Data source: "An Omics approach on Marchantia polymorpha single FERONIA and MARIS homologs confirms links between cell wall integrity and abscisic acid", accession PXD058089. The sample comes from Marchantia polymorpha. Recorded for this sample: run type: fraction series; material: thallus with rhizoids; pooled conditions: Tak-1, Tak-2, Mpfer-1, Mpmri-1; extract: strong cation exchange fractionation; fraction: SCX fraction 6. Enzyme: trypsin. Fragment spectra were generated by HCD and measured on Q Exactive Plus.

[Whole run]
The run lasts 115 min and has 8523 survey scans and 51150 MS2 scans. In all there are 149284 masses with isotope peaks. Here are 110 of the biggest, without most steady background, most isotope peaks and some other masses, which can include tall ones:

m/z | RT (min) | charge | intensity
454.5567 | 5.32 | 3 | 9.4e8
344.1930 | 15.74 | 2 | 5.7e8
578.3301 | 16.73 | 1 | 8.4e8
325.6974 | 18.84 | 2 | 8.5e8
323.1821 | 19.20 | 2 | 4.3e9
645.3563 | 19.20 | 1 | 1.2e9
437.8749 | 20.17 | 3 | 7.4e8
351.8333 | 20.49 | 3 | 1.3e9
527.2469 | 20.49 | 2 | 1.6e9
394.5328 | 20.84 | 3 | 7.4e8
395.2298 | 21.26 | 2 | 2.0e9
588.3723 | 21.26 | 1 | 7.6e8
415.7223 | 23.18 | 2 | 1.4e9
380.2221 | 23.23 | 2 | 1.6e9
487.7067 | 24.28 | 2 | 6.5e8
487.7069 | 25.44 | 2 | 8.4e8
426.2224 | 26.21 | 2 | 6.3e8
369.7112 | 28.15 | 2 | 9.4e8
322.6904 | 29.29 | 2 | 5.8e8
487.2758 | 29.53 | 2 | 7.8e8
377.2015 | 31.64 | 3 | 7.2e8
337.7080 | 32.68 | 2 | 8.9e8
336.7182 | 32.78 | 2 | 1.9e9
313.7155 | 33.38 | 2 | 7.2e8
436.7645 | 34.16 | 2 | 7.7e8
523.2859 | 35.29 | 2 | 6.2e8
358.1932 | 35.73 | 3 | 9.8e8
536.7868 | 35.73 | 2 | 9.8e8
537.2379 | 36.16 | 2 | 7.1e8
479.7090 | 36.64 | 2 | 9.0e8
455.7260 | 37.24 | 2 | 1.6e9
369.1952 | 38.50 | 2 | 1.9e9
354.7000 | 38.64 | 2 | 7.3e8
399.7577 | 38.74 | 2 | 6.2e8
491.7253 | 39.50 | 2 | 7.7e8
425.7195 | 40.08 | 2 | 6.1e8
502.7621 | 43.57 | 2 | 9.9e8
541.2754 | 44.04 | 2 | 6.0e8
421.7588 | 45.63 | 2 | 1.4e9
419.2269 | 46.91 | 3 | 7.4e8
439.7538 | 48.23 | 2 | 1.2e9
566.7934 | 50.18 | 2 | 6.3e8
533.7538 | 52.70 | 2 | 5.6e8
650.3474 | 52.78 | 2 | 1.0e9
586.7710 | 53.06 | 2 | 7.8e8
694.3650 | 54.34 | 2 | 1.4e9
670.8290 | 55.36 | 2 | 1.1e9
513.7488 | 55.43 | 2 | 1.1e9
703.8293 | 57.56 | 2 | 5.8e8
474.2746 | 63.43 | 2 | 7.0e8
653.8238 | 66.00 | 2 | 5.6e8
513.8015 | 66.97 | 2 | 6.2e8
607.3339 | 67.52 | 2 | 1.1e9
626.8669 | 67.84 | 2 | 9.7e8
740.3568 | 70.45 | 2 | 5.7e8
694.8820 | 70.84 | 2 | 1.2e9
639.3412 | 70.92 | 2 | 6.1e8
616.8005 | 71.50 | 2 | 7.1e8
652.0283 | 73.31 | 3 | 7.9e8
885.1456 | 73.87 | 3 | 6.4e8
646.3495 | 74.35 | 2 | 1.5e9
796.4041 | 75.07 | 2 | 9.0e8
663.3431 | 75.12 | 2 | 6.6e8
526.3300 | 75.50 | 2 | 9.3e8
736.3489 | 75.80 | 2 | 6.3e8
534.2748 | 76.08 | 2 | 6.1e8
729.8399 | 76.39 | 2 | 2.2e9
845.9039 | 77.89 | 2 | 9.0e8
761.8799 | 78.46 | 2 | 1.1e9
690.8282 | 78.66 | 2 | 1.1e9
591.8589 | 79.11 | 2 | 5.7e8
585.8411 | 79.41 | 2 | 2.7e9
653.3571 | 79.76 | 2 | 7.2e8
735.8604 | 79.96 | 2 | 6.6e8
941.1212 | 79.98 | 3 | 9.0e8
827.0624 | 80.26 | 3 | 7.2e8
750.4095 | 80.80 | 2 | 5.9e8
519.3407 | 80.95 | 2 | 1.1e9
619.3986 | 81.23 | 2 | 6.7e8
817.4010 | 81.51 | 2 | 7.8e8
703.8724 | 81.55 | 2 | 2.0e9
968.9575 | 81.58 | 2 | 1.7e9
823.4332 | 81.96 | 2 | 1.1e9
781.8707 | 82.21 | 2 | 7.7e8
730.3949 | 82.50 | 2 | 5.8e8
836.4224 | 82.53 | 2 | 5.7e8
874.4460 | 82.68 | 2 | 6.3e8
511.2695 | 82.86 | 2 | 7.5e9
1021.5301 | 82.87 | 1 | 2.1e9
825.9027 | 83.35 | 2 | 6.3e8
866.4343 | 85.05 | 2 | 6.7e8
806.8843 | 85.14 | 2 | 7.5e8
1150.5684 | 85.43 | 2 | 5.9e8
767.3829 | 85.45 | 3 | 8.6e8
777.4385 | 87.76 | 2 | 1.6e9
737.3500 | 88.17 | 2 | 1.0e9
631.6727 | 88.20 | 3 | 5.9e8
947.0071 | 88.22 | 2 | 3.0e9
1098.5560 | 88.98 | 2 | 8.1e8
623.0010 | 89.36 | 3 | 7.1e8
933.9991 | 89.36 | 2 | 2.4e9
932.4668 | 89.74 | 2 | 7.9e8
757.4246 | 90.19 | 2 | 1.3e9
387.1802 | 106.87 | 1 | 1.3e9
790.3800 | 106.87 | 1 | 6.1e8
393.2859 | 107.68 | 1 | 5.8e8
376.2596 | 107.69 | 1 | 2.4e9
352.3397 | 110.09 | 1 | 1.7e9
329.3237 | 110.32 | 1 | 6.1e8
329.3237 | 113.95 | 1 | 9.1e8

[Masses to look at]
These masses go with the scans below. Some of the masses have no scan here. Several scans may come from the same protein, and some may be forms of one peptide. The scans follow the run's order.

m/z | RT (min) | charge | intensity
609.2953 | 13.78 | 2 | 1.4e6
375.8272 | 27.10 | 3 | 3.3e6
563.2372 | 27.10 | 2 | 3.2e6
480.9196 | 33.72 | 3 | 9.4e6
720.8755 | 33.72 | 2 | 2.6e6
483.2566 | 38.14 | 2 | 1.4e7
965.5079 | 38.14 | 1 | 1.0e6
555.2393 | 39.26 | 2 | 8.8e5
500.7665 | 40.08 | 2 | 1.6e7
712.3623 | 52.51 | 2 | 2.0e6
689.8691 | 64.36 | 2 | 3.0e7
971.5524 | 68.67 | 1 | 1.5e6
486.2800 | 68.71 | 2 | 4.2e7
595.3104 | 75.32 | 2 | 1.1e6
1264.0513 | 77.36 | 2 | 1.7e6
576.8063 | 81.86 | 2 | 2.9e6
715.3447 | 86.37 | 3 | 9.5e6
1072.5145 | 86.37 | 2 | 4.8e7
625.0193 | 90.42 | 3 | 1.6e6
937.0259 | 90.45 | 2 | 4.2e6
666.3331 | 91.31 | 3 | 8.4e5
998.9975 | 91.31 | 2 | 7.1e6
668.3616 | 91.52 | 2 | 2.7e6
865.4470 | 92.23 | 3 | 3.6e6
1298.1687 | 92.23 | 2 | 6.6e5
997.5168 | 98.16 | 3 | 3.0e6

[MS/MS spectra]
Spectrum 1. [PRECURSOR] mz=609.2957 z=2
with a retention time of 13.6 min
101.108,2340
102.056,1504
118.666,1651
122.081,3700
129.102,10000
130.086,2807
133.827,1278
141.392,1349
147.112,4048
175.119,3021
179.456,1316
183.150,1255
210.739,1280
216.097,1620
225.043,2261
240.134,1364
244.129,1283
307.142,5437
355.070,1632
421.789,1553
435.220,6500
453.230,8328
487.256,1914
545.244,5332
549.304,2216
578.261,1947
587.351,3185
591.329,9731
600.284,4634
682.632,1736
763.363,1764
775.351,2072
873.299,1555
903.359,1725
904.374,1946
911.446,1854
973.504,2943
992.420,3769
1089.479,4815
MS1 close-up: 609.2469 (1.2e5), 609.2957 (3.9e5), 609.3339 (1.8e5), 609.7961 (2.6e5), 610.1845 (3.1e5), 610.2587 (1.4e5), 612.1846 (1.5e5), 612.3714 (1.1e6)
Rank 1: KPAEDVAAEC[Carbamidomethyl]K
Estimated confidence: 99%
What each peak is:
- 101.108: a1
- 102.056: immonium E
- 129.102: y1-H2O
- 130.086: y1-NH3
- 147.112: y1
- 307.142: y2
- 545.244: y10++
- 578.261: y5
- 600.284: precursor-H2O++
- 904.374: y8-NH3
- 911.446: b9
- 992.420: y9
- 1089.479: y10

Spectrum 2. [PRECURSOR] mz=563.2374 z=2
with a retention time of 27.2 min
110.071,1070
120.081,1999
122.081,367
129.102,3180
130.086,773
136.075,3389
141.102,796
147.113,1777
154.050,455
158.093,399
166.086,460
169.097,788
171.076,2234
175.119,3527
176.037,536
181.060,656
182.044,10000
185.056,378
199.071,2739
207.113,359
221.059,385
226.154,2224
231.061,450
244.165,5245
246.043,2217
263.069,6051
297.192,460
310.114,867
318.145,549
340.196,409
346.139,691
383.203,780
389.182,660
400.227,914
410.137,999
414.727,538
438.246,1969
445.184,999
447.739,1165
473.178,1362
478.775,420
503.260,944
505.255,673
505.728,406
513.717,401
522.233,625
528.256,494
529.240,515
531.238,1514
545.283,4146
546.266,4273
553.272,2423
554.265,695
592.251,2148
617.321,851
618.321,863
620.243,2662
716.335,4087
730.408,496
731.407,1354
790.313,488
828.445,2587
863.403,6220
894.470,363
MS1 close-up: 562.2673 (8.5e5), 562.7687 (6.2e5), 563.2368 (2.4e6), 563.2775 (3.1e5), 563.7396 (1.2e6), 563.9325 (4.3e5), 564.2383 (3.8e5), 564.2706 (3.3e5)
Rank 1: DM[Oxidation]FYDGHPK
Estimated confidence: 99%
What each peak is:
- 110.071: immonium H
- 120.081: immonium F
- 129.102: y1-H2O
- 130.086: y1-NH3
- 136.075: immonium Y
- 147.113: y1
- 199.071: b2-CH4SO
- 226.154: y2-H2O
- 244.165: y2
- 263.069: b2
- 310.114: internal DGH
- 346.139: b3-CH4SO
- 410.137: b3
- 438.246: y4
- 473.178: internal YDGH
- 531.238: precursor-CH4SO++
- 553.272: y5
- 716.335: y6
- 863.403: y7

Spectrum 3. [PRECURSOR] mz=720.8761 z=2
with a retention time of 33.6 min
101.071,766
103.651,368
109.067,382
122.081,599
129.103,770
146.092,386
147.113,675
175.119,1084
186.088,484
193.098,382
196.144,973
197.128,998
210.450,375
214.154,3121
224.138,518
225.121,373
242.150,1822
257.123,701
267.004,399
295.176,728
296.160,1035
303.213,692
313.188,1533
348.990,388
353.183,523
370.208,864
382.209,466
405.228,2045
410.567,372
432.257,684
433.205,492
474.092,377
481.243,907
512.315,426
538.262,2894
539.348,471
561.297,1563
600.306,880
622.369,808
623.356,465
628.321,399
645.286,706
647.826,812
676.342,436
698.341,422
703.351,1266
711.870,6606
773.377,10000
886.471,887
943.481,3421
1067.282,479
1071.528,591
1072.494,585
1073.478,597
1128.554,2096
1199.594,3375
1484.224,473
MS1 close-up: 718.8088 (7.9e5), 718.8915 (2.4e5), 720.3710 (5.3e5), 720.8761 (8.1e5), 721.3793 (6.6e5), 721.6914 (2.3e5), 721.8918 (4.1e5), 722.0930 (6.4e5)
Rank 1: QLAGQGIPDEERK
Estimated confidence: 99%
What each peak is:
- 101.071: a1
- 129.103: y1-H2O
- 147.113: y1
- 186.088: internal GQ
- 214.154: a2
- 224.138: b2-H2O
- 225.121: b2-NH3
- 242.150: b2
- 257.123: internal AGQ
- 295.176: b3-H2O
- 296.160: b3-NH3
- 303.213: y2
- 313.188: b3
- 353.183: b4-NH3
- 370.208: b4
- 432.257: y3
- 481.243: b5-NH3
- 538.262: b6-NH3
- 561.297: y4
- 600.306: y11++
- 647.826: b12++
- 711.870: precursor-H2O++
- 773.377: y6
- 886.471: y7
- 943.481: y8
- 1071.528: y9
- 1128.554: y10
- 1199.594: y11

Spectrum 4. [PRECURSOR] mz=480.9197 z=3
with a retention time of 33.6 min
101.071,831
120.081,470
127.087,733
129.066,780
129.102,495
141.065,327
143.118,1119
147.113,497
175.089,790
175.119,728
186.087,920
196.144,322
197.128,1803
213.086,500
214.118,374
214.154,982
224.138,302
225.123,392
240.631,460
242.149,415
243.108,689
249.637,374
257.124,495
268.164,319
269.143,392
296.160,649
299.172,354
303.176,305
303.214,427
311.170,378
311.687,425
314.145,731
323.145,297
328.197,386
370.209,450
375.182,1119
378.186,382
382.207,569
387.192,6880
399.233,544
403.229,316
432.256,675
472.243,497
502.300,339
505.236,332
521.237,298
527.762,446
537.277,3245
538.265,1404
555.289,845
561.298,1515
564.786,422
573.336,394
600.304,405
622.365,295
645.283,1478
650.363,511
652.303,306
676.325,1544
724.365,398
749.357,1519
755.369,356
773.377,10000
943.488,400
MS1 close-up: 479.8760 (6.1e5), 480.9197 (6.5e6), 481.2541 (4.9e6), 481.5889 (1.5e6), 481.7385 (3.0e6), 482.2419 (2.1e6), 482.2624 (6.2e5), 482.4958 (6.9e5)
Same neutral mass as scan 3, at another charge and at about the same time. The peaks in common include scan 3's b4, y1, y2, y3, y4, y6, y8 and y11++.
Rank 1: QLAGQGIPDEERK
Estimated confidence: 99%
What each peak is:
- 101.071: a1
- 129.066: internal AG
- 129.102: y1-H2O
- 147.113: y1
- 186.087: internal GQ
- 213.086: internal PD
- 214.154: a2
- 224.138: b2-H2O
- 225.123: b2-NH3
- 242.149: b2
- 243.108: internal GQG
- 257.124: internal AGQ
- 268.164: internal GIP
- 296.160: b3-NH3
- 299.172: internal QGI
- 303.214: y2
- 314.145: internal AGQG
- 370.209: b4
- 378.186: y6-H2O++
- 387.192: y6++
- 432.256: y3
- 472.243: y8++
- 527.762: y9-NH3++
- 537.277: b6-H2O
- 538.265: b6-NH3
- 555.289: b6
- 561.298: y4
- 564.786: y10++
- 600.304: y11++
- 650.363: b7-H2O
- 676.325: y5
- 755.369: y6-H2O
- 773.377: y6
- 943.488: y8

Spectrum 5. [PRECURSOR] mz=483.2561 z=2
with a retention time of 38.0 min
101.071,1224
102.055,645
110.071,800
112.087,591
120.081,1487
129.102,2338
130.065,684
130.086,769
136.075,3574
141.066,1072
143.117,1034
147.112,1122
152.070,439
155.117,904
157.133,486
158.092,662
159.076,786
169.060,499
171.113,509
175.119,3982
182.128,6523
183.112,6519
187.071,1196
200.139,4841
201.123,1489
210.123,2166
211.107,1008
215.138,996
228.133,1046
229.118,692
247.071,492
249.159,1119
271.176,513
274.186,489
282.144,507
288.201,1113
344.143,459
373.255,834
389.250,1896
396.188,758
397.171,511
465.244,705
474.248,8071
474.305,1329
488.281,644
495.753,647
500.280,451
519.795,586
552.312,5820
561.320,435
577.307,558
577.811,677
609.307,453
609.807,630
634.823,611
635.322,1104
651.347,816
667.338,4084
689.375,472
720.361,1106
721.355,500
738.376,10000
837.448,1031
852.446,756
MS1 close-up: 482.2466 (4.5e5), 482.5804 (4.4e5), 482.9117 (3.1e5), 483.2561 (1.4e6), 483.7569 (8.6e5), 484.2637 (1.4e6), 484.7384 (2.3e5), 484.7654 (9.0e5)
Rank 1: QVADYTIR
Estimated confidence: 99%
What each peak is:
- 101.071: a1
- 112.087: immonium R-NH3
- 136.075: immonium Y
- 143.117: internal VA-CO
- 158.092: y1-NH3
- 159.076: internal AD-CO
- 171.113: internal VA
- 175.119: y1
- 187.071: internal AD
- 200.139: a2
- 210.123: b2-H2O
- 211.107: b2-NH3
- 215.138: internal TI
- 228.133: b2
- 271.176: a3
- 282.144: b3-NH3
- 288.201: y2
- 389.250: y3
- 396.188: b4-H2O
- 397.171: b4-NH3
- 474.248: precursor-H2O++
- 552.312: y4
- 667.338: y5
- 720.361: y6-H2O
- 721.355: y6-NH3
- 738.376: y6
- 837.448: y7

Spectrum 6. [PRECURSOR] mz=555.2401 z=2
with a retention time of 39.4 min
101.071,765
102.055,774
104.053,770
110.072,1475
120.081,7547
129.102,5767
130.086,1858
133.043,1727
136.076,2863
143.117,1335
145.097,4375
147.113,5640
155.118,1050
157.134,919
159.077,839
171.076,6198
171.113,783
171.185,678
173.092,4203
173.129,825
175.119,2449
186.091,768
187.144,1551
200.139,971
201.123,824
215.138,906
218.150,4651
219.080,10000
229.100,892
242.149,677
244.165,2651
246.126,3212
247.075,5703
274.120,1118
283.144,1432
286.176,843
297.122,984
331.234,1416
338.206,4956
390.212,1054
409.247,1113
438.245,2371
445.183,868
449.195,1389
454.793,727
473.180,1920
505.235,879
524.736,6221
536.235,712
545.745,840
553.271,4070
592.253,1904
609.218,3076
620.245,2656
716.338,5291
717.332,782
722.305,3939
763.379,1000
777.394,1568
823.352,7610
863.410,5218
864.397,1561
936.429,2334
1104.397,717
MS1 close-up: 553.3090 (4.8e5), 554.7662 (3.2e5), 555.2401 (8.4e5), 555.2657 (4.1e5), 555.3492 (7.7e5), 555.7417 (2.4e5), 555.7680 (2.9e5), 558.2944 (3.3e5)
Against scan 2, this peptide measures about 15.99 Da lighter. Shared peaks include scan 2's y1, y2, y4, y5, y6 and y7. Shifted by that mass: that scan's b2 to 247.075.
Rank 1: DMFYDGHPK
Estimated confidence: 99%
What each peak is:
- 104.053: immonium M
- 110.072: immonium H
- 120.081: immonium F
- 129.102: y1-H2O
- 130.086: y1-NH3
- 136.076: immonium Y
- 147.113: y1
- 219.080: a2
- 244.165: y2
- 247.075: b2
- 438.245: y4
- 473.180: b8-H2O++
- 553.271: y5
- 716.338: y6
- 863.410: y7

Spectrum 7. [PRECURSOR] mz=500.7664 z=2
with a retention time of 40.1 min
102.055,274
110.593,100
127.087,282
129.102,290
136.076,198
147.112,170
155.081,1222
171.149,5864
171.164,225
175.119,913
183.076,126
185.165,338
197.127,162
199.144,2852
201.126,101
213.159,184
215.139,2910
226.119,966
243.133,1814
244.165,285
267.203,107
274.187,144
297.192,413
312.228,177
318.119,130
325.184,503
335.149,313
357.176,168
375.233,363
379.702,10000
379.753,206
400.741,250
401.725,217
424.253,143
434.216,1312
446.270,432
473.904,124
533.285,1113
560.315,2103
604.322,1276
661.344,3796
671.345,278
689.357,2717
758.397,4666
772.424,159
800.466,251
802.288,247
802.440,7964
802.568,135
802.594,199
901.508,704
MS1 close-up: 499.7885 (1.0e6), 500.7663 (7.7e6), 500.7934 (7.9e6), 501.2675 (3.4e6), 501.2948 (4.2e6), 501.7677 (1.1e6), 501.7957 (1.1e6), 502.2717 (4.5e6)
Rank 1: LEPGAVVC[Carbamidomethyl]R
Estimated confidence: 99%
What each peak is:
- 102.055: immonium E
- 127.087: internal PG-CO
- 155.081: internal PG
- 175.119: y1
- 215.139: a2
- 226.119: internal PGA
- 243.133: b2
- 318.119: y2-NH3
- 325.184: internal PGAV
- 335.149: y2
- 379.702: y7++
- 424.253: internal PGAVV
- 434.216: y3
- 533.285: y4
- 604.322: y5
- 661.344: y6
- 758.397: y7
Apparently also in the isolation window: VVLENATVR, charge 2, m/z 500.79; its peaks: b2 199.144, y2 274.187, b3 312.228, y3 375.233, y4 446.270, y5 560.315, y6 689.357, y7 802.440, y8 901.508

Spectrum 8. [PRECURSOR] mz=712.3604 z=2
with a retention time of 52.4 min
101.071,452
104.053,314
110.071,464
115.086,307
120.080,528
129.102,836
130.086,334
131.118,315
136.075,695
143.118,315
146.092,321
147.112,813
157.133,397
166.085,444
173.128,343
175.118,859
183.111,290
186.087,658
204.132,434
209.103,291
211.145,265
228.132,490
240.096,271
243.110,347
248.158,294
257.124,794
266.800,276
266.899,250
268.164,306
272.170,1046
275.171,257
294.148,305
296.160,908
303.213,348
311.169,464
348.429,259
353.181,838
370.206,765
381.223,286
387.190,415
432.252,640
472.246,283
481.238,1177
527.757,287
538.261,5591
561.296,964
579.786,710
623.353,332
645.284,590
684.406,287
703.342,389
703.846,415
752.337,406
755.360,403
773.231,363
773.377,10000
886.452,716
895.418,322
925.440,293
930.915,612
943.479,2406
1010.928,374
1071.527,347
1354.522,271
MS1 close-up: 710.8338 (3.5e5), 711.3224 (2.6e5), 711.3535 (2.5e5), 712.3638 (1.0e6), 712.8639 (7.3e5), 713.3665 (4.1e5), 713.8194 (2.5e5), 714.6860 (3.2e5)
Compared with scan 4, this peptide measures about 17.03 Da lighter. Shared peaks include that scan's y1, y2, y3, y4, y6, y6++, y8 and y8++. Moved by the same mass: scan 4's b4 to 353.181, b6 to 538.261.
Rank 1: [Gln->pyro-Glu]-QLAGQGIPDEERK
Estimated confidence: 99%
What each peak is:
- 101.071: immonium Q
- 129.102: y1-H2O
- 130.086: y1-NH3
- 147.112: y1
- 186.087: internal GQ
- 211.145: internal IP
- 243.110: internal GQG
- 257.124: internal AGQ
- 268.164: a3
- 296.160: b3
- 303.213: y2
- 353.181: b4
- 370.206: internal LAGQ
- 387.190: y6++
- 432.252: y3
- 472.246: y8++
- 481.238: b5
- 527.757: y9-NH3++
- 538.261: b6
- 561.296: y4
- 703.846: precursor-NH3++
- 755.360: y6-H2O
- 773.377: y6
- 886.452: y7
- 943.479: y8

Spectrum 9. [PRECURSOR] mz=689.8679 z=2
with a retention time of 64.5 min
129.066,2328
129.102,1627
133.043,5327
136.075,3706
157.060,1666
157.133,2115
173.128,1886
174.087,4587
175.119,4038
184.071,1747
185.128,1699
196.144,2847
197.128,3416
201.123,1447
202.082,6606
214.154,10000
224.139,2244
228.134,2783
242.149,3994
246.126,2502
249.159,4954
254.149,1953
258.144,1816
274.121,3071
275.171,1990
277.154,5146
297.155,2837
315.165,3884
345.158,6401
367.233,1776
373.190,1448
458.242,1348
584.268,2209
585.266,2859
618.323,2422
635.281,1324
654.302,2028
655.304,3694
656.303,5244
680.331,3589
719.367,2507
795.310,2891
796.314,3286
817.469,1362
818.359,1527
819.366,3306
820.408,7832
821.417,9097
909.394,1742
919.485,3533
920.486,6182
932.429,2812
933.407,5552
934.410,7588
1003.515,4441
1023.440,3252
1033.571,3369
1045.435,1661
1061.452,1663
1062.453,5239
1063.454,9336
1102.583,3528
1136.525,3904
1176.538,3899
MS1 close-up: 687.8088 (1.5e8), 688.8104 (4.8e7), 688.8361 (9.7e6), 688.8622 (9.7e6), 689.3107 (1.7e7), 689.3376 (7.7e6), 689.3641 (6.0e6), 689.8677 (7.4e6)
Rank 1: ALC[Carbamidomethyl]LVTTGASVER via the M+2 peak
Estimated confidence: 90%
What each peak is:
- 133.043: immonium C(cam)
- 157.133: a2
- 175.119: y1
- 185.128: b2
- 345.158: b3
- 458.242: b4
- 618.323: y6
- 719.367: y7
- 820.408: y8
- 821.417: y8 M+1
- 919.485: y9
- 920.486: y9 M+1

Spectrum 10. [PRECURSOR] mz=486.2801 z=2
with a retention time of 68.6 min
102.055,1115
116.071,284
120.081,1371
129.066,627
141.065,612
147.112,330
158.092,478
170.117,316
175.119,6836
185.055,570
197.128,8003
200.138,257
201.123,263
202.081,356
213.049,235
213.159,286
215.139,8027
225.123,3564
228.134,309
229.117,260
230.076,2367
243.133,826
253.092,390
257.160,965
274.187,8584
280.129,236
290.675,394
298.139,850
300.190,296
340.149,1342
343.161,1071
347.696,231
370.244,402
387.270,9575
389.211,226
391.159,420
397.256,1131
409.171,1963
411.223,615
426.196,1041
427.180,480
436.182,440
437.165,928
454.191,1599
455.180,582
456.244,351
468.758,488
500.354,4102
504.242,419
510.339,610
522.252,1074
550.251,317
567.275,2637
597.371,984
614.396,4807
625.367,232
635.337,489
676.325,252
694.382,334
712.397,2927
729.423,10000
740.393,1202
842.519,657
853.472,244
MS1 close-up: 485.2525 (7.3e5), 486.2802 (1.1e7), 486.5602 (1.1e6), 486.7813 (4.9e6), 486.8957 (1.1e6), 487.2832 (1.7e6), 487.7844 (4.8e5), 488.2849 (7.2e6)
Rank 1: ELDNLLVR
Estimated confidence: 99%
What each peak is:
- 102.055: a1
- 158.092: y1-NH3
- 175.119: y1
- 200.138: internal NL-CO
- 201.123: internal LD-CO
- 202.081: internal DN-CO
- 213.159: internal LV
- 215.139: a2
- 225.123: b2-H2O
- 228.134: internal NL
- 229.117: internal LD
- 230.076: internal DN
- 243.133: b2
- 257.160: y2-NH3
- 274.187: y2
- 340.149: b3-H2O
- 343.161: internal LDN
- 370.244: y3-NH3
- 387.270: y3
- 454.191: b4-H2O
- 455.180: b4-NH3
- 456.244: internal LDNL
- 500.354: y4
- 567.275: b5-H2O
- 597.371: y5-NH3
- 614.396: y5
- 712.397: y6-NH3
- 729.423: y6

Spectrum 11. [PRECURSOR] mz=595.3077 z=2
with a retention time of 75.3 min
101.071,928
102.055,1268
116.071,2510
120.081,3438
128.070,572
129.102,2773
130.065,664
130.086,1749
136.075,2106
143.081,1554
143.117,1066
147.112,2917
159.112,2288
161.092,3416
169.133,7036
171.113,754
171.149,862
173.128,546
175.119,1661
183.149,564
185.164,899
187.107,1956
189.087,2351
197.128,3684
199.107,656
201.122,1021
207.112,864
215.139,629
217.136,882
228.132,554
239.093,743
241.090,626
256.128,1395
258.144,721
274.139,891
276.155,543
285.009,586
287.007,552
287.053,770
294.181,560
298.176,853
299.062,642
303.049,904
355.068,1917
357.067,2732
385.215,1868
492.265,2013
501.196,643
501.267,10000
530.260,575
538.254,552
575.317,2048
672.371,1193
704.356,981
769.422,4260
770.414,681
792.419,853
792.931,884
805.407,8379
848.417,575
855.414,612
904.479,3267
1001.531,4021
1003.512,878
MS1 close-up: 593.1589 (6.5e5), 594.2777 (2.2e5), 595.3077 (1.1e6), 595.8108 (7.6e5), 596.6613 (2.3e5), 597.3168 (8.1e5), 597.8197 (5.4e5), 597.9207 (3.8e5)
Rank 1: STPVTEWLEK
Estimated confidence: 99%
What each peak is:
- 102.055: immonium E
- 129.102: y1-H2O
- 130.086: y1-NH3
- 147.112: y1
- 161.092: a2
- 189.087: b2
- 258.144: a3
- 276.155: y2
- 298.176: internal TPV
- 492.265: y8-H2O++
- 501.267: y8++
- 530.260: internal TEWL
- 575.317: y4
- 704.356: y5
- 805.407: y6
- 904.479: y7
- 1001.531: y8

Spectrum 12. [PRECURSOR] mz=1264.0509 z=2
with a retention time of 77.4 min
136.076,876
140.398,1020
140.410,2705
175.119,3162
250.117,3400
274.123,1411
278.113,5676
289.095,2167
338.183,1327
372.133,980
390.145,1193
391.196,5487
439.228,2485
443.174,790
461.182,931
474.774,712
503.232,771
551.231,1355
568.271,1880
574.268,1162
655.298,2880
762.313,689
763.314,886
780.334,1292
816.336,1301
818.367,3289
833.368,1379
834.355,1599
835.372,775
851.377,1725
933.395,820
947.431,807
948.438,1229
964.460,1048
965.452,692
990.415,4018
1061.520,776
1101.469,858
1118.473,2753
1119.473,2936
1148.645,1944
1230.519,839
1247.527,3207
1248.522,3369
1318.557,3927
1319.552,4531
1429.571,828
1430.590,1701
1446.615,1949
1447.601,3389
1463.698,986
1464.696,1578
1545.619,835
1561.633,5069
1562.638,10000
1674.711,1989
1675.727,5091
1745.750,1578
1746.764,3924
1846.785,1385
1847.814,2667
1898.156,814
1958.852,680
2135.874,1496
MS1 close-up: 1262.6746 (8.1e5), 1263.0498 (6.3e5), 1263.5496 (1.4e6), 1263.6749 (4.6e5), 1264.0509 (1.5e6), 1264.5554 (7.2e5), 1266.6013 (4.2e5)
Rank 1: NYLC[Carbamidomethyl]QTAIDQAEQGDYSETYR via the M+2 peak
Estimated confidence: 98%
What each peak is:
- 136.076: immonium Y
- 175.119: y1
- 250.117: a2
- 274.123: internal LC[Carbamidomethyl]
- 278.113: b2
- 289.095: internal C[Carbamidomethyl]Q
- 338.183: y2
- 372.133: internal C[Carbamidomethyl]QT-H2O
- 390.145: internal C[Carbamidomethyl]QT
- 391.196: b3
- 439.228: y3
- 461.182: internal C[Carbamidomethyl]QTA
- 551.231: b4
- 568.271: y4
- 655.298: y5
- 762.313: b6-H2O
- 763.314: b6-NH3
- 780.334: b6
- 818.367: y6
- 833.368: b7-H2O
- 834.355: b7-NH3
- 851.377: b7
- 933.395: y7
- 947.431: b8-NH3
- 948.438: b8-NH3 M+1
- 964.460: b8
- 990.415: y8
- 1118.473: y9
- 1119.473: y9 M+1
- 1247.527: y10
- 1248.522: y10 M+1
- 1318.557: y11
- 1319.552: y11 M+1
- 1429.571: y12-NH3
- 1446.615: y12
- 1561.633: y13
- 1562.638: y13 M+1
- 1674.711: y14
- 1675.727: y14 M+1
- 1745.750: y15
- 1746.764: y15 M+1
- 1846.785: y16

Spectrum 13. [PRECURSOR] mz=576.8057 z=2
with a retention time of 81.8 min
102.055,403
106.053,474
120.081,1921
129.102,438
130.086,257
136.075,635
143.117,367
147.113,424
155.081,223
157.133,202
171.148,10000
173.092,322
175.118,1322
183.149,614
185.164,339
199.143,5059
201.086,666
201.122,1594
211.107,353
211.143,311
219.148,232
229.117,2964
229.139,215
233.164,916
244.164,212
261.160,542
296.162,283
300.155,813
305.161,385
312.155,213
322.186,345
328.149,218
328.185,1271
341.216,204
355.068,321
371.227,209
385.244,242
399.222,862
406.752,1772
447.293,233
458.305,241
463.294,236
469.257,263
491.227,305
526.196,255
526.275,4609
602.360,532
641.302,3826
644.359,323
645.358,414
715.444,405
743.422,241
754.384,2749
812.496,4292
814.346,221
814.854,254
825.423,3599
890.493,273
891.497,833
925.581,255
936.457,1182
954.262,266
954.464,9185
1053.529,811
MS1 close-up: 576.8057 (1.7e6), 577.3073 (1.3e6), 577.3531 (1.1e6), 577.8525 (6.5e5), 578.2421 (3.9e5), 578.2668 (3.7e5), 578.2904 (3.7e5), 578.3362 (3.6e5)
Rank 1: VVEAIDGFFR
Estimated confidence: 99%
What each peak is:
- 102.055: immonium E
- 120.081: immonium F
- 171.148: a2
- 173.092: internal EA-CO
- 175.118: y1
- 199.143: b2
- 201.086: internal EA
- 201.122: internal VE-CO
- 211.107: internal VE-H2O
- 229.117: internal VE
- 300.155: internal VEA
- 305.161: y2-NH3
- 322.186: y2
- 328.185: b3
- 371.227: a4
- 399.222: b4
- 469.257: y3
- 526.275: y4
- 641.302: y5
- 754.384: y6
- 825.423: y7
- 936.457: y8-H2O
- 954.464: y8
- 1053.529: y9

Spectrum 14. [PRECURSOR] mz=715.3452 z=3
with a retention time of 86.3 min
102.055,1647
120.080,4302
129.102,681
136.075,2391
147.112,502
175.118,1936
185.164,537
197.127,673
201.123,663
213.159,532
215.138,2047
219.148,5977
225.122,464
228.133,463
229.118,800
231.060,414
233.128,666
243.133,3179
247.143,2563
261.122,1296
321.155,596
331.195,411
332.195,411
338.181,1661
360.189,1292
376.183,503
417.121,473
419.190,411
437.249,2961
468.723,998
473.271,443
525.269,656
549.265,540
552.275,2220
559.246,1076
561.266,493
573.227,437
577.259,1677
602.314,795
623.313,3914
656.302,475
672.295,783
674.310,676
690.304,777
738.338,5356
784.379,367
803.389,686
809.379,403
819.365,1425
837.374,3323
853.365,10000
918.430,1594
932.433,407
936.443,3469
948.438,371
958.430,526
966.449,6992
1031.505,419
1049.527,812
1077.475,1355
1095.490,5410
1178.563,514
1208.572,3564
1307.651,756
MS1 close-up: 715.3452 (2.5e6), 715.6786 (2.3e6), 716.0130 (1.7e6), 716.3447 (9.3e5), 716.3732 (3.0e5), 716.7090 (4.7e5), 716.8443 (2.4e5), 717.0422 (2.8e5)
Rank 1: FVEGGSPYVLELDDADVYR
Estimated confidence: 99%
What each peak is:
- 102.055: immonium E
- 120.080: immonium F
- 136.075: immonium Y
- 175.118: y1
- 185.164: internal VL-CO
- 201.123: internal VE-CO
- 213.159: internal VL
- 215.138: internal LE-CO
- 219.148: a2
- 225.122: internal LE-H2O
- 229.118: internal VE
- 231.060: internal DD
- 233.128: internal PY-CO
- 243.133: internal LE
- 247.143: b2
- 261.122: internal PY
- 321.155: y2-NH3
- 338.181: y2
- 360.189: internal PYV
- 376.183: b3
- 417.121: internal DDAD
- 437.249: y3
- 473.271: internal PYVL
- 549.265: a6
- 552.275: y4
- 559.246: b6-H2O
- 577.259: b6
- 602.314: internal PYVLE
- 623.313: y5
- 656.302: b7-H2O
- 674.310: b7
- 738.338: y6
- 784.379: y13++
- 809.379: a8
- 819.365: b8-H2O
- 837.374: b8
- 853.365: y7
- 918.430: b9-H2O
- 936.443: b9
- 948.438: y8-H2O
- 966.449: y8
- 1049.527: b10
- 1077.475: y9-H2O
- 1095.490: y9
- 1178.563: b11
- 1208.572: y10
- 1307.651: y11

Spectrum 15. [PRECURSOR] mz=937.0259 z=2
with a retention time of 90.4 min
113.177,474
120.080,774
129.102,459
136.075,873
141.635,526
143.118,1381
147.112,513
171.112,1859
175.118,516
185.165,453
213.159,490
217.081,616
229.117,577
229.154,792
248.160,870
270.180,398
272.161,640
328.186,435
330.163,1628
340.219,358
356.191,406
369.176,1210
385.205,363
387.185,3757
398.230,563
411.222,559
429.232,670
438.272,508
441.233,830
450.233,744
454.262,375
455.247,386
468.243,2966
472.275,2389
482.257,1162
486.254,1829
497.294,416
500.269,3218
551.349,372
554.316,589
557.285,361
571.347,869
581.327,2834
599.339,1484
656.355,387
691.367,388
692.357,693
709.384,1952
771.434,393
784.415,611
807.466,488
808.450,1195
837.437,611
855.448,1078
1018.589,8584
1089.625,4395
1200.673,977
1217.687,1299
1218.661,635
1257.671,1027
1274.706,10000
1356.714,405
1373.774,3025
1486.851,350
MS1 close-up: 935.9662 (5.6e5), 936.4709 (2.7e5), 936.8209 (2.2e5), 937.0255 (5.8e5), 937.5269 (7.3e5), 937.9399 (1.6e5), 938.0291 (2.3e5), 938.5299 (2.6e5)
Rank 1: GITDLVGQAPLVQLGYTK
Estimated confidence: 99%
What each peak is:
- 129.102: y1-H2O
- 136.075: immonium Y
- 143.118: a2
- 147.112: y1
- 171.112: b2
- 185.165: internal LV-CO
- 213.159: internal LV
- 217.081: internal TD
- 229.117: internal DL
- 248.160: y2
- 270.180: internal LVG
- 272.161: b3
- 328.186: internal DLV
- 330.163: internal ITD
- 356.191: internal VGQA
- 369.176: b4-H2O
- 385.205: internal DLVG
- 387.185: b4
- 411.222: y3
- 429.232: internal TDLV
- 438.272: internal PLVQ
- 450.233: y4-H2O
- 468.243: y4
- 472.275: a5
- 482.257: b5-H2O
- 500.269: b5
- 551.349: internal PLVQL
- 581.327: y5
- 599.339: b6
- 656.355: b7
- 692.357: y6-NH3
- 709.384: y6
- 784.415: b8
- 808.450: y7
- 837.437: b9-H2O
- 855.448: b9
- 1018.589: y9
- 1089.625: y10
- 1217.687: y11
- 1257.671: y12-NH3
- 1274.706: y12
- 1373.774: y13
- 1486.851: y14

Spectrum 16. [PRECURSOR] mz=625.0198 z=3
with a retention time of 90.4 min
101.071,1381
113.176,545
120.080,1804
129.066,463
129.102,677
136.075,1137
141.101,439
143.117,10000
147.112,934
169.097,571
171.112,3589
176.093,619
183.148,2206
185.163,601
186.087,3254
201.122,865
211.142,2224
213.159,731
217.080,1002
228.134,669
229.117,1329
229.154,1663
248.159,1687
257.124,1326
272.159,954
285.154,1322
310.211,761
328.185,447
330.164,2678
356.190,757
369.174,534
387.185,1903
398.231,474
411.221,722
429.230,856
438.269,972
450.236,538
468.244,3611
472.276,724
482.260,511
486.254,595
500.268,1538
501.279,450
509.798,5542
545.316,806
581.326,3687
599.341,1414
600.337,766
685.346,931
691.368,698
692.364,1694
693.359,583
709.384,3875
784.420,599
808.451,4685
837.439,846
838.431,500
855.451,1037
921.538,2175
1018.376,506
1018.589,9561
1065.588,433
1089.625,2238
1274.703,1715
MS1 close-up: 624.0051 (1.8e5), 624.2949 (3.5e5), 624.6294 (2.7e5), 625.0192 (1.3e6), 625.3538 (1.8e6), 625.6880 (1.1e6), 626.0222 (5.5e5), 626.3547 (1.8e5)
The same neutral mass as scan 15, at another charge and at about the same time. Recurring here: scan 15's y3, y4, y5, y6, y7, y9, y10 and y12.
Rank 1: GITDLVGQAPLVQLGYTK
Estimated confidence: 99%
What each peak is:
- 101.071: immonium Q
- 129.102: y1-H2O
- 136.075: immonium Y
- 141.101: internal AP-CO
- 143.117: a2
- 147.112: y1
- 169.097: internal AP
- 171.112: b2
- 183.148: internal PL-CO
- 185.163: internal LV-CO
- 186.087: internal GQ
- 201.122: internal DL-CO
- 211.142: internal PL
- 213.159: internal LV
- 217.080: internal TD
- 228.134: internal VQ
- 229.117: internal DL
- 248.159: y2
- 257.124: internal GQA
- 272.159: b3
- 285.154: internal VGQ
- 310.211: internal PLV
- 328.185: internal DLV
- 330.164: internal ITD
- 356.190: internal VGQA
- 369.174: b4-H2O
- 387.185: b4
- 411.221: y3
- 429.230: internal TDLV
- 438.269: internal PLVQ
- 450.236: y4-H2O
- 468.244: y4
- 472.276: a5
- 482.260: b5-H2O
- 500.268: b5
- 501.279: y9-NH3++
- 509.798: y9++
- 545.316: y10++
- 581.326: y5
- 599.341: b6
- 600.337: y11-H2O++
- 691.368: y6-H2O
- 692.364: y6-NH3
- 709.384: y6
- 784.420: b8
- 808.451: y7
- 837.439: b9-H2O
- 838.431: b9-NH3
- 855.451: b9
- 921.538: y8
- 1018.589: y9
- 1065.588: b11
- 1089.625: y10
- 1274.703: y12

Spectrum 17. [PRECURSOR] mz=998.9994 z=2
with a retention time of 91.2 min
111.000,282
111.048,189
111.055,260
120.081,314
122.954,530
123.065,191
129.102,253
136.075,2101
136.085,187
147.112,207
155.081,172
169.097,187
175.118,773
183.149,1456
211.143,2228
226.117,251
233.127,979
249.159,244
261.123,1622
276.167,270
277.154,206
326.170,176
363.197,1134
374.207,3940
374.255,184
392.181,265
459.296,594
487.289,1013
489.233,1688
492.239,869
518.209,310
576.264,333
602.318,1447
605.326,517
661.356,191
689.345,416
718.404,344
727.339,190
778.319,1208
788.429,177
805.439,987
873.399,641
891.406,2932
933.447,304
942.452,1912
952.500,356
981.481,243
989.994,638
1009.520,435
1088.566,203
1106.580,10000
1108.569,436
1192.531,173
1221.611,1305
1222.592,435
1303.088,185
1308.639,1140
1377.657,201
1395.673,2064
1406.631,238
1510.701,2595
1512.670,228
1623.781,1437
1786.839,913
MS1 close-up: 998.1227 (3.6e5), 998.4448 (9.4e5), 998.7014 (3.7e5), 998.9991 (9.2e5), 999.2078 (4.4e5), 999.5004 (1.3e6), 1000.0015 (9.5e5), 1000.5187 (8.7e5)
Rank 1: LPYLDSSDPGFSLLESTR
Estimated confidence: 99%
What each peak is:
- 120.081: immonium F
- 136.075: immonium Y
- 155.081: internal PG
- 175.118: y1
- 183.149: a2
- 211.143: b2
- 233.127: internal PY-CO
- 249.159: internal YL-CO
- 261.123: internal PY
- 276.167: y2
- 277.154: internal YL
- 363.197: y3
- 374.207: b3
- 392.181: internal YLD
- 459.296: a4
- 487.289: b4
- 489.233: internal PYLD
- 492.239: y4
- 576.264: internal PYLDS
- 602.318: b5
- 605.326: y5
- 661.356: a6
- 689.345: b6
- 718.404: y6
- 805.439: y7
- 873.399: b8-H2O
- 891.406: b8
- 933.447: y17-H2O++
- 942.452: y17++
- 952.500: y8
- 989.994: precursor-H2O++
- 1009.520: y9
- 1088.566: y10-H2O
- 1106.580: y10
- 1221.611: y11
- 1308.639: y12
- 1377.657: y13-H2O
- 1395.673: y13
- 1510.701: y14
- 1623.781: y15
- 1786.839: y16

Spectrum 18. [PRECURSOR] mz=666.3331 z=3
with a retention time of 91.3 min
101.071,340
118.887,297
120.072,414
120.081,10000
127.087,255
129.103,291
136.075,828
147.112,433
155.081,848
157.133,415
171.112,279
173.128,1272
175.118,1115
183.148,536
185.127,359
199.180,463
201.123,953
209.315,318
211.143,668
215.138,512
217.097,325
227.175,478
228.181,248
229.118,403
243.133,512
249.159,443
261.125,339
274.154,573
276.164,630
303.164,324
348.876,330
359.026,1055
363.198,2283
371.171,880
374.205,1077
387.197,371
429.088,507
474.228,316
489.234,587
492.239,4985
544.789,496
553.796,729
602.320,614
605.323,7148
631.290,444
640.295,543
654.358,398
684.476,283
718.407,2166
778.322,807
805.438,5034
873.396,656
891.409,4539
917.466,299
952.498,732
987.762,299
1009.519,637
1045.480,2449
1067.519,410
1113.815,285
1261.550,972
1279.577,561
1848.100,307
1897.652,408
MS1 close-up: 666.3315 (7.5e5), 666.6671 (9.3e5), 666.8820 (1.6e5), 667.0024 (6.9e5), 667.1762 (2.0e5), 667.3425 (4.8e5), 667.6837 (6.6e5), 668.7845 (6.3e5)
Same neutral mass as scan 17, in a different charge state and at about the same time. Recurring here: that scan's y2, y3, y4, y5, y6, y7, y8 and y9.
Rank 1: LPYLDSSDPGFSLLESTR
Estimated confidence: 99%
What each peak is:
- 120.081: immonium F
- 127.087: internal PG-CO
- 136.075: immonium Y
- 155.081: internal PG
- 173.128: internal SL-CO
- 175.118: y1
- 183.148: a2
- 199.180: internal LL-CO
- 201.123: internal SL
- 211.143: b2
- 215.138: internal LE-CO
- 227.175: internal LL
- 229.118: internal LD
- 243.133: internal LE
- 261.125: internal PY
- 276.164: y2
- 303.164: y5++
- 363.198: y3
- 374.205: b3
- 474.228: y4-H2O
- 489.234: internal PYLD
- 492.239: y4
- 544.789: y10-H2O++
- 553.796: y10++
- 602.320: b5
- 605.323: y5
- 718.407: y6
- 805.438: y7
- 873.396: b8-H2O
- 891.409: b8
- 952.498: y8
- 1009.519: y9
- 1045.480: b10
- 1261.550: b12-H2O
- 1279.577: b12

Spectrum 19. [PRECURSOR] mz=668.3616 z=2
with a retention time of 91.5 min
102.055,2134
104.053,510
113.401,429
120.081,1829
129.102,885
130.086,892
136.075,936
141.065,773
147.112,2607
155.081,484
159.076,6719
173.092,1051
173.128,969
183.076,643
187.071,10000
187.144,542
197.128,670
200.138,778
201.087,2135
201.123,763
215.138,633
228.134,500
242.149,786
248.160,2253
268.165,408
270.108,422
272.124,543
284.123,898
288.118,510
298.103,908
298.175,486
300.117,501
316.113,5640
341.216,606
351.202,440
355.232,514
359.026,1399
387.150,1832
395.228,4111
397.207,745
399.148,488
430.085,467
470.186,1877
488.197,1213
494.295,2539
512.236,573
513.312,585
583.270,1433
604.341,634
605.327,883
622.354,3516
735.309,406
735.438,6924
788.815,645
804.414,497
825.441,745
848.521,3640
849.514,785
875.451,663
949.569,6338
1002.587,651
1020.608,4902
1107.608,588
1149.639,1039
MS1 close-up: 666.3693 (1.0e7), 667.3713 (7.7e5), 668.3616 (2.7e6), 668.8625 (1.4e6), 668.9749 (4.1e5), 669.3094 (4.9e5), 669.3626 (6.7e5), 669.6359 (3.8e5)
Rank 1: DAEATLLQVFTK
Estimated confidence: 99%
What each peak is:
- 102.055: immonium E
- 120.081: immonium F
- 129.102: y1-H2O
- 130.086: y1-NH3
- 147.112: y1
- 155.081: internal AT-H2O
- 159.076: a2
- 173.092: internal AT
- 183.076: internal AE-H2O
- 187.071: b2
- 187.144: internal TL-CO
- 197.128: internal TL-H2O
- 200.138: internal QV-CO
- 201.087: internal AE
- 215.138: internal TL
- 228.134: internal QV
- 242.149: internal LQ
- 248.160: y2
- 272.124: internal AEA
- 288.118: a3
- 298.103: b3-H2O
- 316.113: b3
- 341.216: internal LQV
- 355.232: internal LLQ
- 387.150: b4
- 395.228: y3
- 470.186: b5-H2O
- 488.197: b5
- 494.295: y4
- 583.270: b6-H2O
- 604.341: y5-H2O
- 605.327: y5-NH3
- 622.354: y5
- 735.438: y6
- 848.521: y7
- 949.569: y8
- 1002.587: y9-H2O
- 1020.608: y9
- 1149.639: y10

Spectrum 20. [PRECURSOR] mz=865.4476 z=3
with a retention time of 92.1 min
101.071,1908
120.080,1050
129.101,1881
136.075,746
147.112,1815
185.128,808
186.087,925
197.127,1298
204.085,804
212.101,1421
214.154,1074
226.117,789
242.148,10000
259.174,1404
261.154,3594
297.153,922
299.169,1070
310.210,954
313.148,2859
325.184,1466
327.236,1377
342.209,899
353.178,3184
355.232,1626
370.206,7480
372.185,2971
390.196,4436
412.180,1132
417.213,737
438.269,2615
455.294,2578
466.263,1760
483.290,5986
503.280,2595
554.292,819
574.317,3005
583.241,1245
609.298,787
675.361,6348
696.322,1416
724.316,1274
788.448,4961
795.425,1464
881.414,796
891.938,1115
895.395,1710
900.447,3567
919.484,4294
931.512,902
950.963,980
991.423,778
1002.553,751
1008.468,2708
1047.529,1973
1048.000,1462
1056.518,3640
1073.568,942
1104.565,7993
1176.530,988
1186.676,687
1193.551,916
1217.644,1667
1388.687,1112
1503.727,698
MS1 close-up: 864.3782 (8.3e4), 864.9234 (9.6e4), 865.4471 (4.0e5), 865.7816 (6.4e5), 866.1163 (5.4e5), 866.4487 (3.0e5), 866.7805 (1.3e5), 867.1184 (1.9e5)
Rank 1: GAIQLPNTPAQDGNLGQMITAIENK
Estimated confidence: 99%
What each peak is:
- 101.071: a2
- 129.101: y1-H2O
- 147.112: y1
- 185.128: internal AI
- 186.087: internal GQ
- 212.101: internal PN
- 214.154: a3
- 242.148: b3
- 261.154: y2
- 297.153: internal PAQ
- 299.169: internal LGQ
- 313.148: internal PNT
- 325.184: internal LPN
- 342.209: a4
- 353.178: b4-NH3
- 355.232: internal IQL
- 370.206: b4
- 372.185: y3-H2O
- 390.196: y3
- 412.180: internal PAQD
- 417.213: internal MITA
- 455.294: a5
- 466.263: b5-NH3
- 483.290: b5
- 503.280: y4
- 574.317: y5
- 583.241: internal PAQDGN
- 609.298: internal PNTPAQ
- 675.361: y6
- 788.448: y7
- 795.425: b8
- 891.938: y17-NH3++
- 900.447: y17++
- 919.484: y8
- 950.963: y18++
- 1047.529: y9
- 1048.000: y20-NH3++
- 1056.518: y20++
- 1073.568: b11-H2O
- 1104.565: y10
- 1217.644: y11
- 1503.727: y14

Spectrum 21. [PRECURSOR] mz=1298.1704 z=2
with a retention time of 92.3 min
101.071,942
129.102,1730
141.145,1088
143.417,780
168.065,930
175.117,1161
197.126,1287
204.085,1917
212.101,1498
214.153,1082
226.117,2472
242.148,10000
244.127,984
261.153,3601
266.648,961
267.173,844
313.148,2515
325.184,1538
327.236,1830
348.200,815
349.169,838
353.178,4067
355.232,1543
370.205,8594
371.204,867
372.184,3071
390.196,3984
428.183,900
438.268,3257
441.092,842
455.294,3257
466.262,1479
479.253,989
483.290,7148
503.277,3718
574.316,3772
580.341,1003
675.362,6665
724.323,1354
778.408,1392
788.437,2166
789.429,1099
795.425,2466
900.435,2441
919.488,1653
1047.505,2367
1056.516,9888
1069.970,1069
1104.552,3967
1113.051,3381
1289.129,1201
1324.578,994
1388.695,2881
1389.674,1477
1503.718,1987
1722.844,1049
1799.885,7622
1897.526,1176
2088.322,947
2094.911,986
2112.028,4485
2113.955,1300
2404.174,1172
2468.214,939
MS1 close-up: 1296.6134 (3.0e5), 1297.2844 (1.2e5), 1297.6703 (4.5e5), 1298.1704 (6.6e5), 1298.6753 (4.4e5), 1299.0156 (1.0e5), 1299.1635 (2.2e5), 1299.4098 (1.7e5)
Rank 1: GAIQLPNTPAQDGNLGQMITAIENK via the M+1 peak
Estimated confidence: 99%
What each peak is:
- 101.071: a2
- 129.102: y1-H2O
- 212.101: internal PN
- 214.153: a3
- 242.148: b3
- 244.127: y2-NH3
- 261.153: y2
- 313.148: internal PNT
- 325.184: internal LPN
- 353.178: b4-NH3
- 355.232: internal IQL
- 370.205: b4
- 372.184: y3-H2O
- 390.196: y3
- 455.294: a5
- 466.262: b5-NH3
- 483.290: b5
- 503.277: y4
- 574.316: y5
- 580.341: b6
- 675.362: y6
- 778.408: b8-NH3
- 788.437: y7
- 795.425: b8
- 900.435: y17++
- 919.488: y8
- 1047.505: y20-H2O++
- 1056.516: y20++
- 1104.552: y10
- 1113.051: y21++
- 1289.129: precursor-NH3++
- 1388.695: y13
- 1503.718: y14
- 1799.885: y17
- 2112.028: y20

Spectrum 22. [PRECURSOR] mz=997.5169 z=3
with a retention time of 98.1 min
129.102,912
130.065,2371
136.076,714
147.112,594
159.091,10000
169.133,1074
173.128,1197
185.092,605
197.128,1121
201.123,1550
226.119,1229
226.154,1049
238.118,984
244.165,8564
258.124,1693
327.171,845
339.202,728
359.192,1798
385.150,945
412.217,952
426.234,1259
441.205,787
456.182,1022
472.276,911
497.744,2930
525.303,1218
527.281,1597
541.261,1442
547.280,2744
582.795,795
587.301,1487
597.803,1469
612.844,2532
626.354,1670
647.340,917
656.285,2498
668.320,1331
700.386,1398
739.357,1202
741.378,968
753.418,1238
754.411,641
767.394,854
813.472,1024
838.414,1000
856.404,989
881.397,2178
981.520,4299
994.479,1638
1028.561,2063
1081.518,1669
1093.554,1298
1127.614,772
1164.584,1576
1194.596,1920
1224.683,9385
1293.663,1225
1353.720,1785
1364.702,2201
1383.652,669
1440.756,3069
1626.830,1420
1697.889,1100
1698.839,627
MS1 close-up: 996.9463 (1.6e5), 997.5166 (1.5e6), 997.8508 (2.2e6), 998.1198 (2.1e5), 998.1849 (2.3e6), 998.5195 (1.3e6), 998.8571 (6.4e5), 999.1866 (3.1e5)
Rank 1: VTPSAAVDDPQLVAWSEPVSQILDLDPK
Estimated confidence: 99%
What each peak is:
- 129.102: y1-H2O
- 147.112: y1
- 159.091: immonium W
- 169.133: internal PV-CO
- 173.128: a2
- 185.092: internal PS
- 197.128: internal PV
- 201.123: b2
- 226.119: internal PQ
- 226.154: y2-H2O
- 244.165: y2
- 258.124: internal AW
- 339.202: internal PQL
- 359.192: y3
- 412.217: internal PVSQ
- 426.234: internal PSAAV
- 472.276: y4
- 525.303: internal PVSQI
- 527.281: b6
- 541.261: internal PSAAVD
- 587.301: y5
- 612.844: y11++
- 626.354: b7
- 700.386: y6
- 741.378: b8
- 813.472: y7
- 856.404: b9
- 1028.561: y9
- 1081.518: b11
- 1194.596: b12
- 1224.683: y11
- 1293.663: b13
- 1353.720: y12
- 1364.702: b14
- 1440.756: y13
- 1626.830: y14

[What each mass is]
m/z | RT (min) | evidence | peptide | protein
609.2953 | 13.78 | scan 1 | KPAEDVAAEC[Carbamidomethyl]K | NB-ARC domain-containing protein (A0AAF6AYY4)
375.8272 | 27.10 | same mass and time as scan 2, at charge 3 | DM[Oxidation]FYDGHPK | Selenoprotein O (A0A176VSA8)
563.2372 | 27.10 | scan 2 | DM[Oxidation]FYDGHPK | Selenoprotein O (A0A176VSA8)
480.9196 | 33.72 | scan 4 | QLAGQGIPDEERK | Selenoprotein O (A0A176VSA8)
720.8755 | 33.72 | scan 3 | QLAGQGIPDEERK | Selenoprotein O (A0A176VSA8)
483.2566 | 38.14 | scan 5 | QVADYTIR | Selenoprotein O (A0A176VSA8)
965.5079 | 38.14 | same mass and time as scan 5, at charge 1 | QVADYTIR | Selenoprotein O (A0A176VSA8)
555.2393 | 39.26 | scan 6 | DMFYDGHPK | Selenoprotein O (A0A176VSA8)
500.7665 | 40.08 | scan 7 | LEPGAVVC[Carbamidomethyl]R | Selenoprotein O (A0A176VSA8)
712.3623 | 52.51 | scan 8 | [Gln->pyro-Glu]-QLAGQGIPDEERK | Selenoprotein O (A0A176VSA8)
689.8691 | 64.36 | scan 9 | ALC[Carbamidomethyl]LVTTGASVER via the M+2 peak | Selenoprotein O (A0A176VSA8)
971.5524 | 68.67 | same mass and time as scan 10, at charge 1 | ELDNLLVR | AB hydrolase-1 domain-containing protein (A0A2R6X835)
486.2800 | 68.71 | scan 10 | ELDNLLVR | AB hydrolase-1 domain-containing protein (A0A2R6X835)
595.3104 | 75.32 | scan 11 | STPVTEWLEK | a variant or close relative of NB-ARC domain-containing protein (A0AAF6AYY4)
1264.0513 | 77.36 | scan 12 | NYLC[Carbamidomethyl]QTAIDQAEQGDYSETYR via the M+2 peak | Selenoprotein O (A0A176VSA8)
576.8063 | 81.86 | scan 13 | VVEAIDGFFR | AB hydrolase-1 domain-containing protein (A0A2R6X835)
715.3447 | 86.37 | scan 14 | FVEGGSPYVLELDDADVYR | AB hydrolase-1 domain-containing protein (A0A2R6X835)
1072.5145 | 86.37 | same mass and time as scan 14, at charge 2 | FVEGGSPYVLELDDADVYR | AB hydrolase-1 domain-containing protein (A0A2R6X835)
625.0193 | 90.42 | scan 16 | GITDLVGQAPLVQLGYTK | NB-ARC domain-containing protein (A0AAF6AYY4)
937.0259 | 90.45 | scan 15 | GITDLVGQAPLVQLGYTK | NB-ARC domain-containing protein (A0AAF6AYY4)
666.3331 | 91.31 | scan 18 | LPYLDSSDPGFSLLESTR | AB hydrolase-1 domain-containing protein (A0A2R6X835)
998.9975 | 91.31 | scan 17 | LPYLDSSDPGFSLLESTR | AB hydrolase-1 domain-containing protein (A0A2R6X835)
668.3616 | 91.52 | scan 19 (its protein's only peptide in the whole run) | DAEATLLQVFTK | Thioredoxin domain-containing protein (A0A176VFB1) (rests on one peptide)
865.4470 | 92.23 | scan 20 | GAIQLPNTPAQDGNLGQMITAIENK | AB hydrolase-1 domain-containing protein (A0A2R6X835)
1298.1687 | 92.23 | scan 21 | GAIQLPNTPAQDGNLGQMITAIENK via the M+1 peak | AB hydrolase-1 domain-containing protein (A0A2R6X835)
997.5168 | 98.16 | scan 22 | VTPSAAVDDPQLVAWSEPVSQILDLDPK | Selenoprotein O (A0A176VSA8)

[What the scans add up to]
- Scans 1, 11, 15 and 16: 3 peptides of NB-ARC domain-containing protein (Mp_3g09150, A0AAF6AYY4) or of its close relatives.
- Scans 2, 3, 4, 5, 6, 7, 8, 9, 12 and 22: 7 peptides of Selenoprotein O (AXG93_4776s1120, A0A176VSA8). These scans cover residues 165-192, 295-325, 352-359, 592-604 and 618-638 of its 676 residues.
- Scans 10, 13, 14, 17, 18, 20 and 21: 5 peptides of AB hydrolase-1 domain-containing protein (MARPO_0030s0015, A0A2R6X835). These scans cover residues 86-110, 197-204, 277-313 and 384-393 of its 394 residues.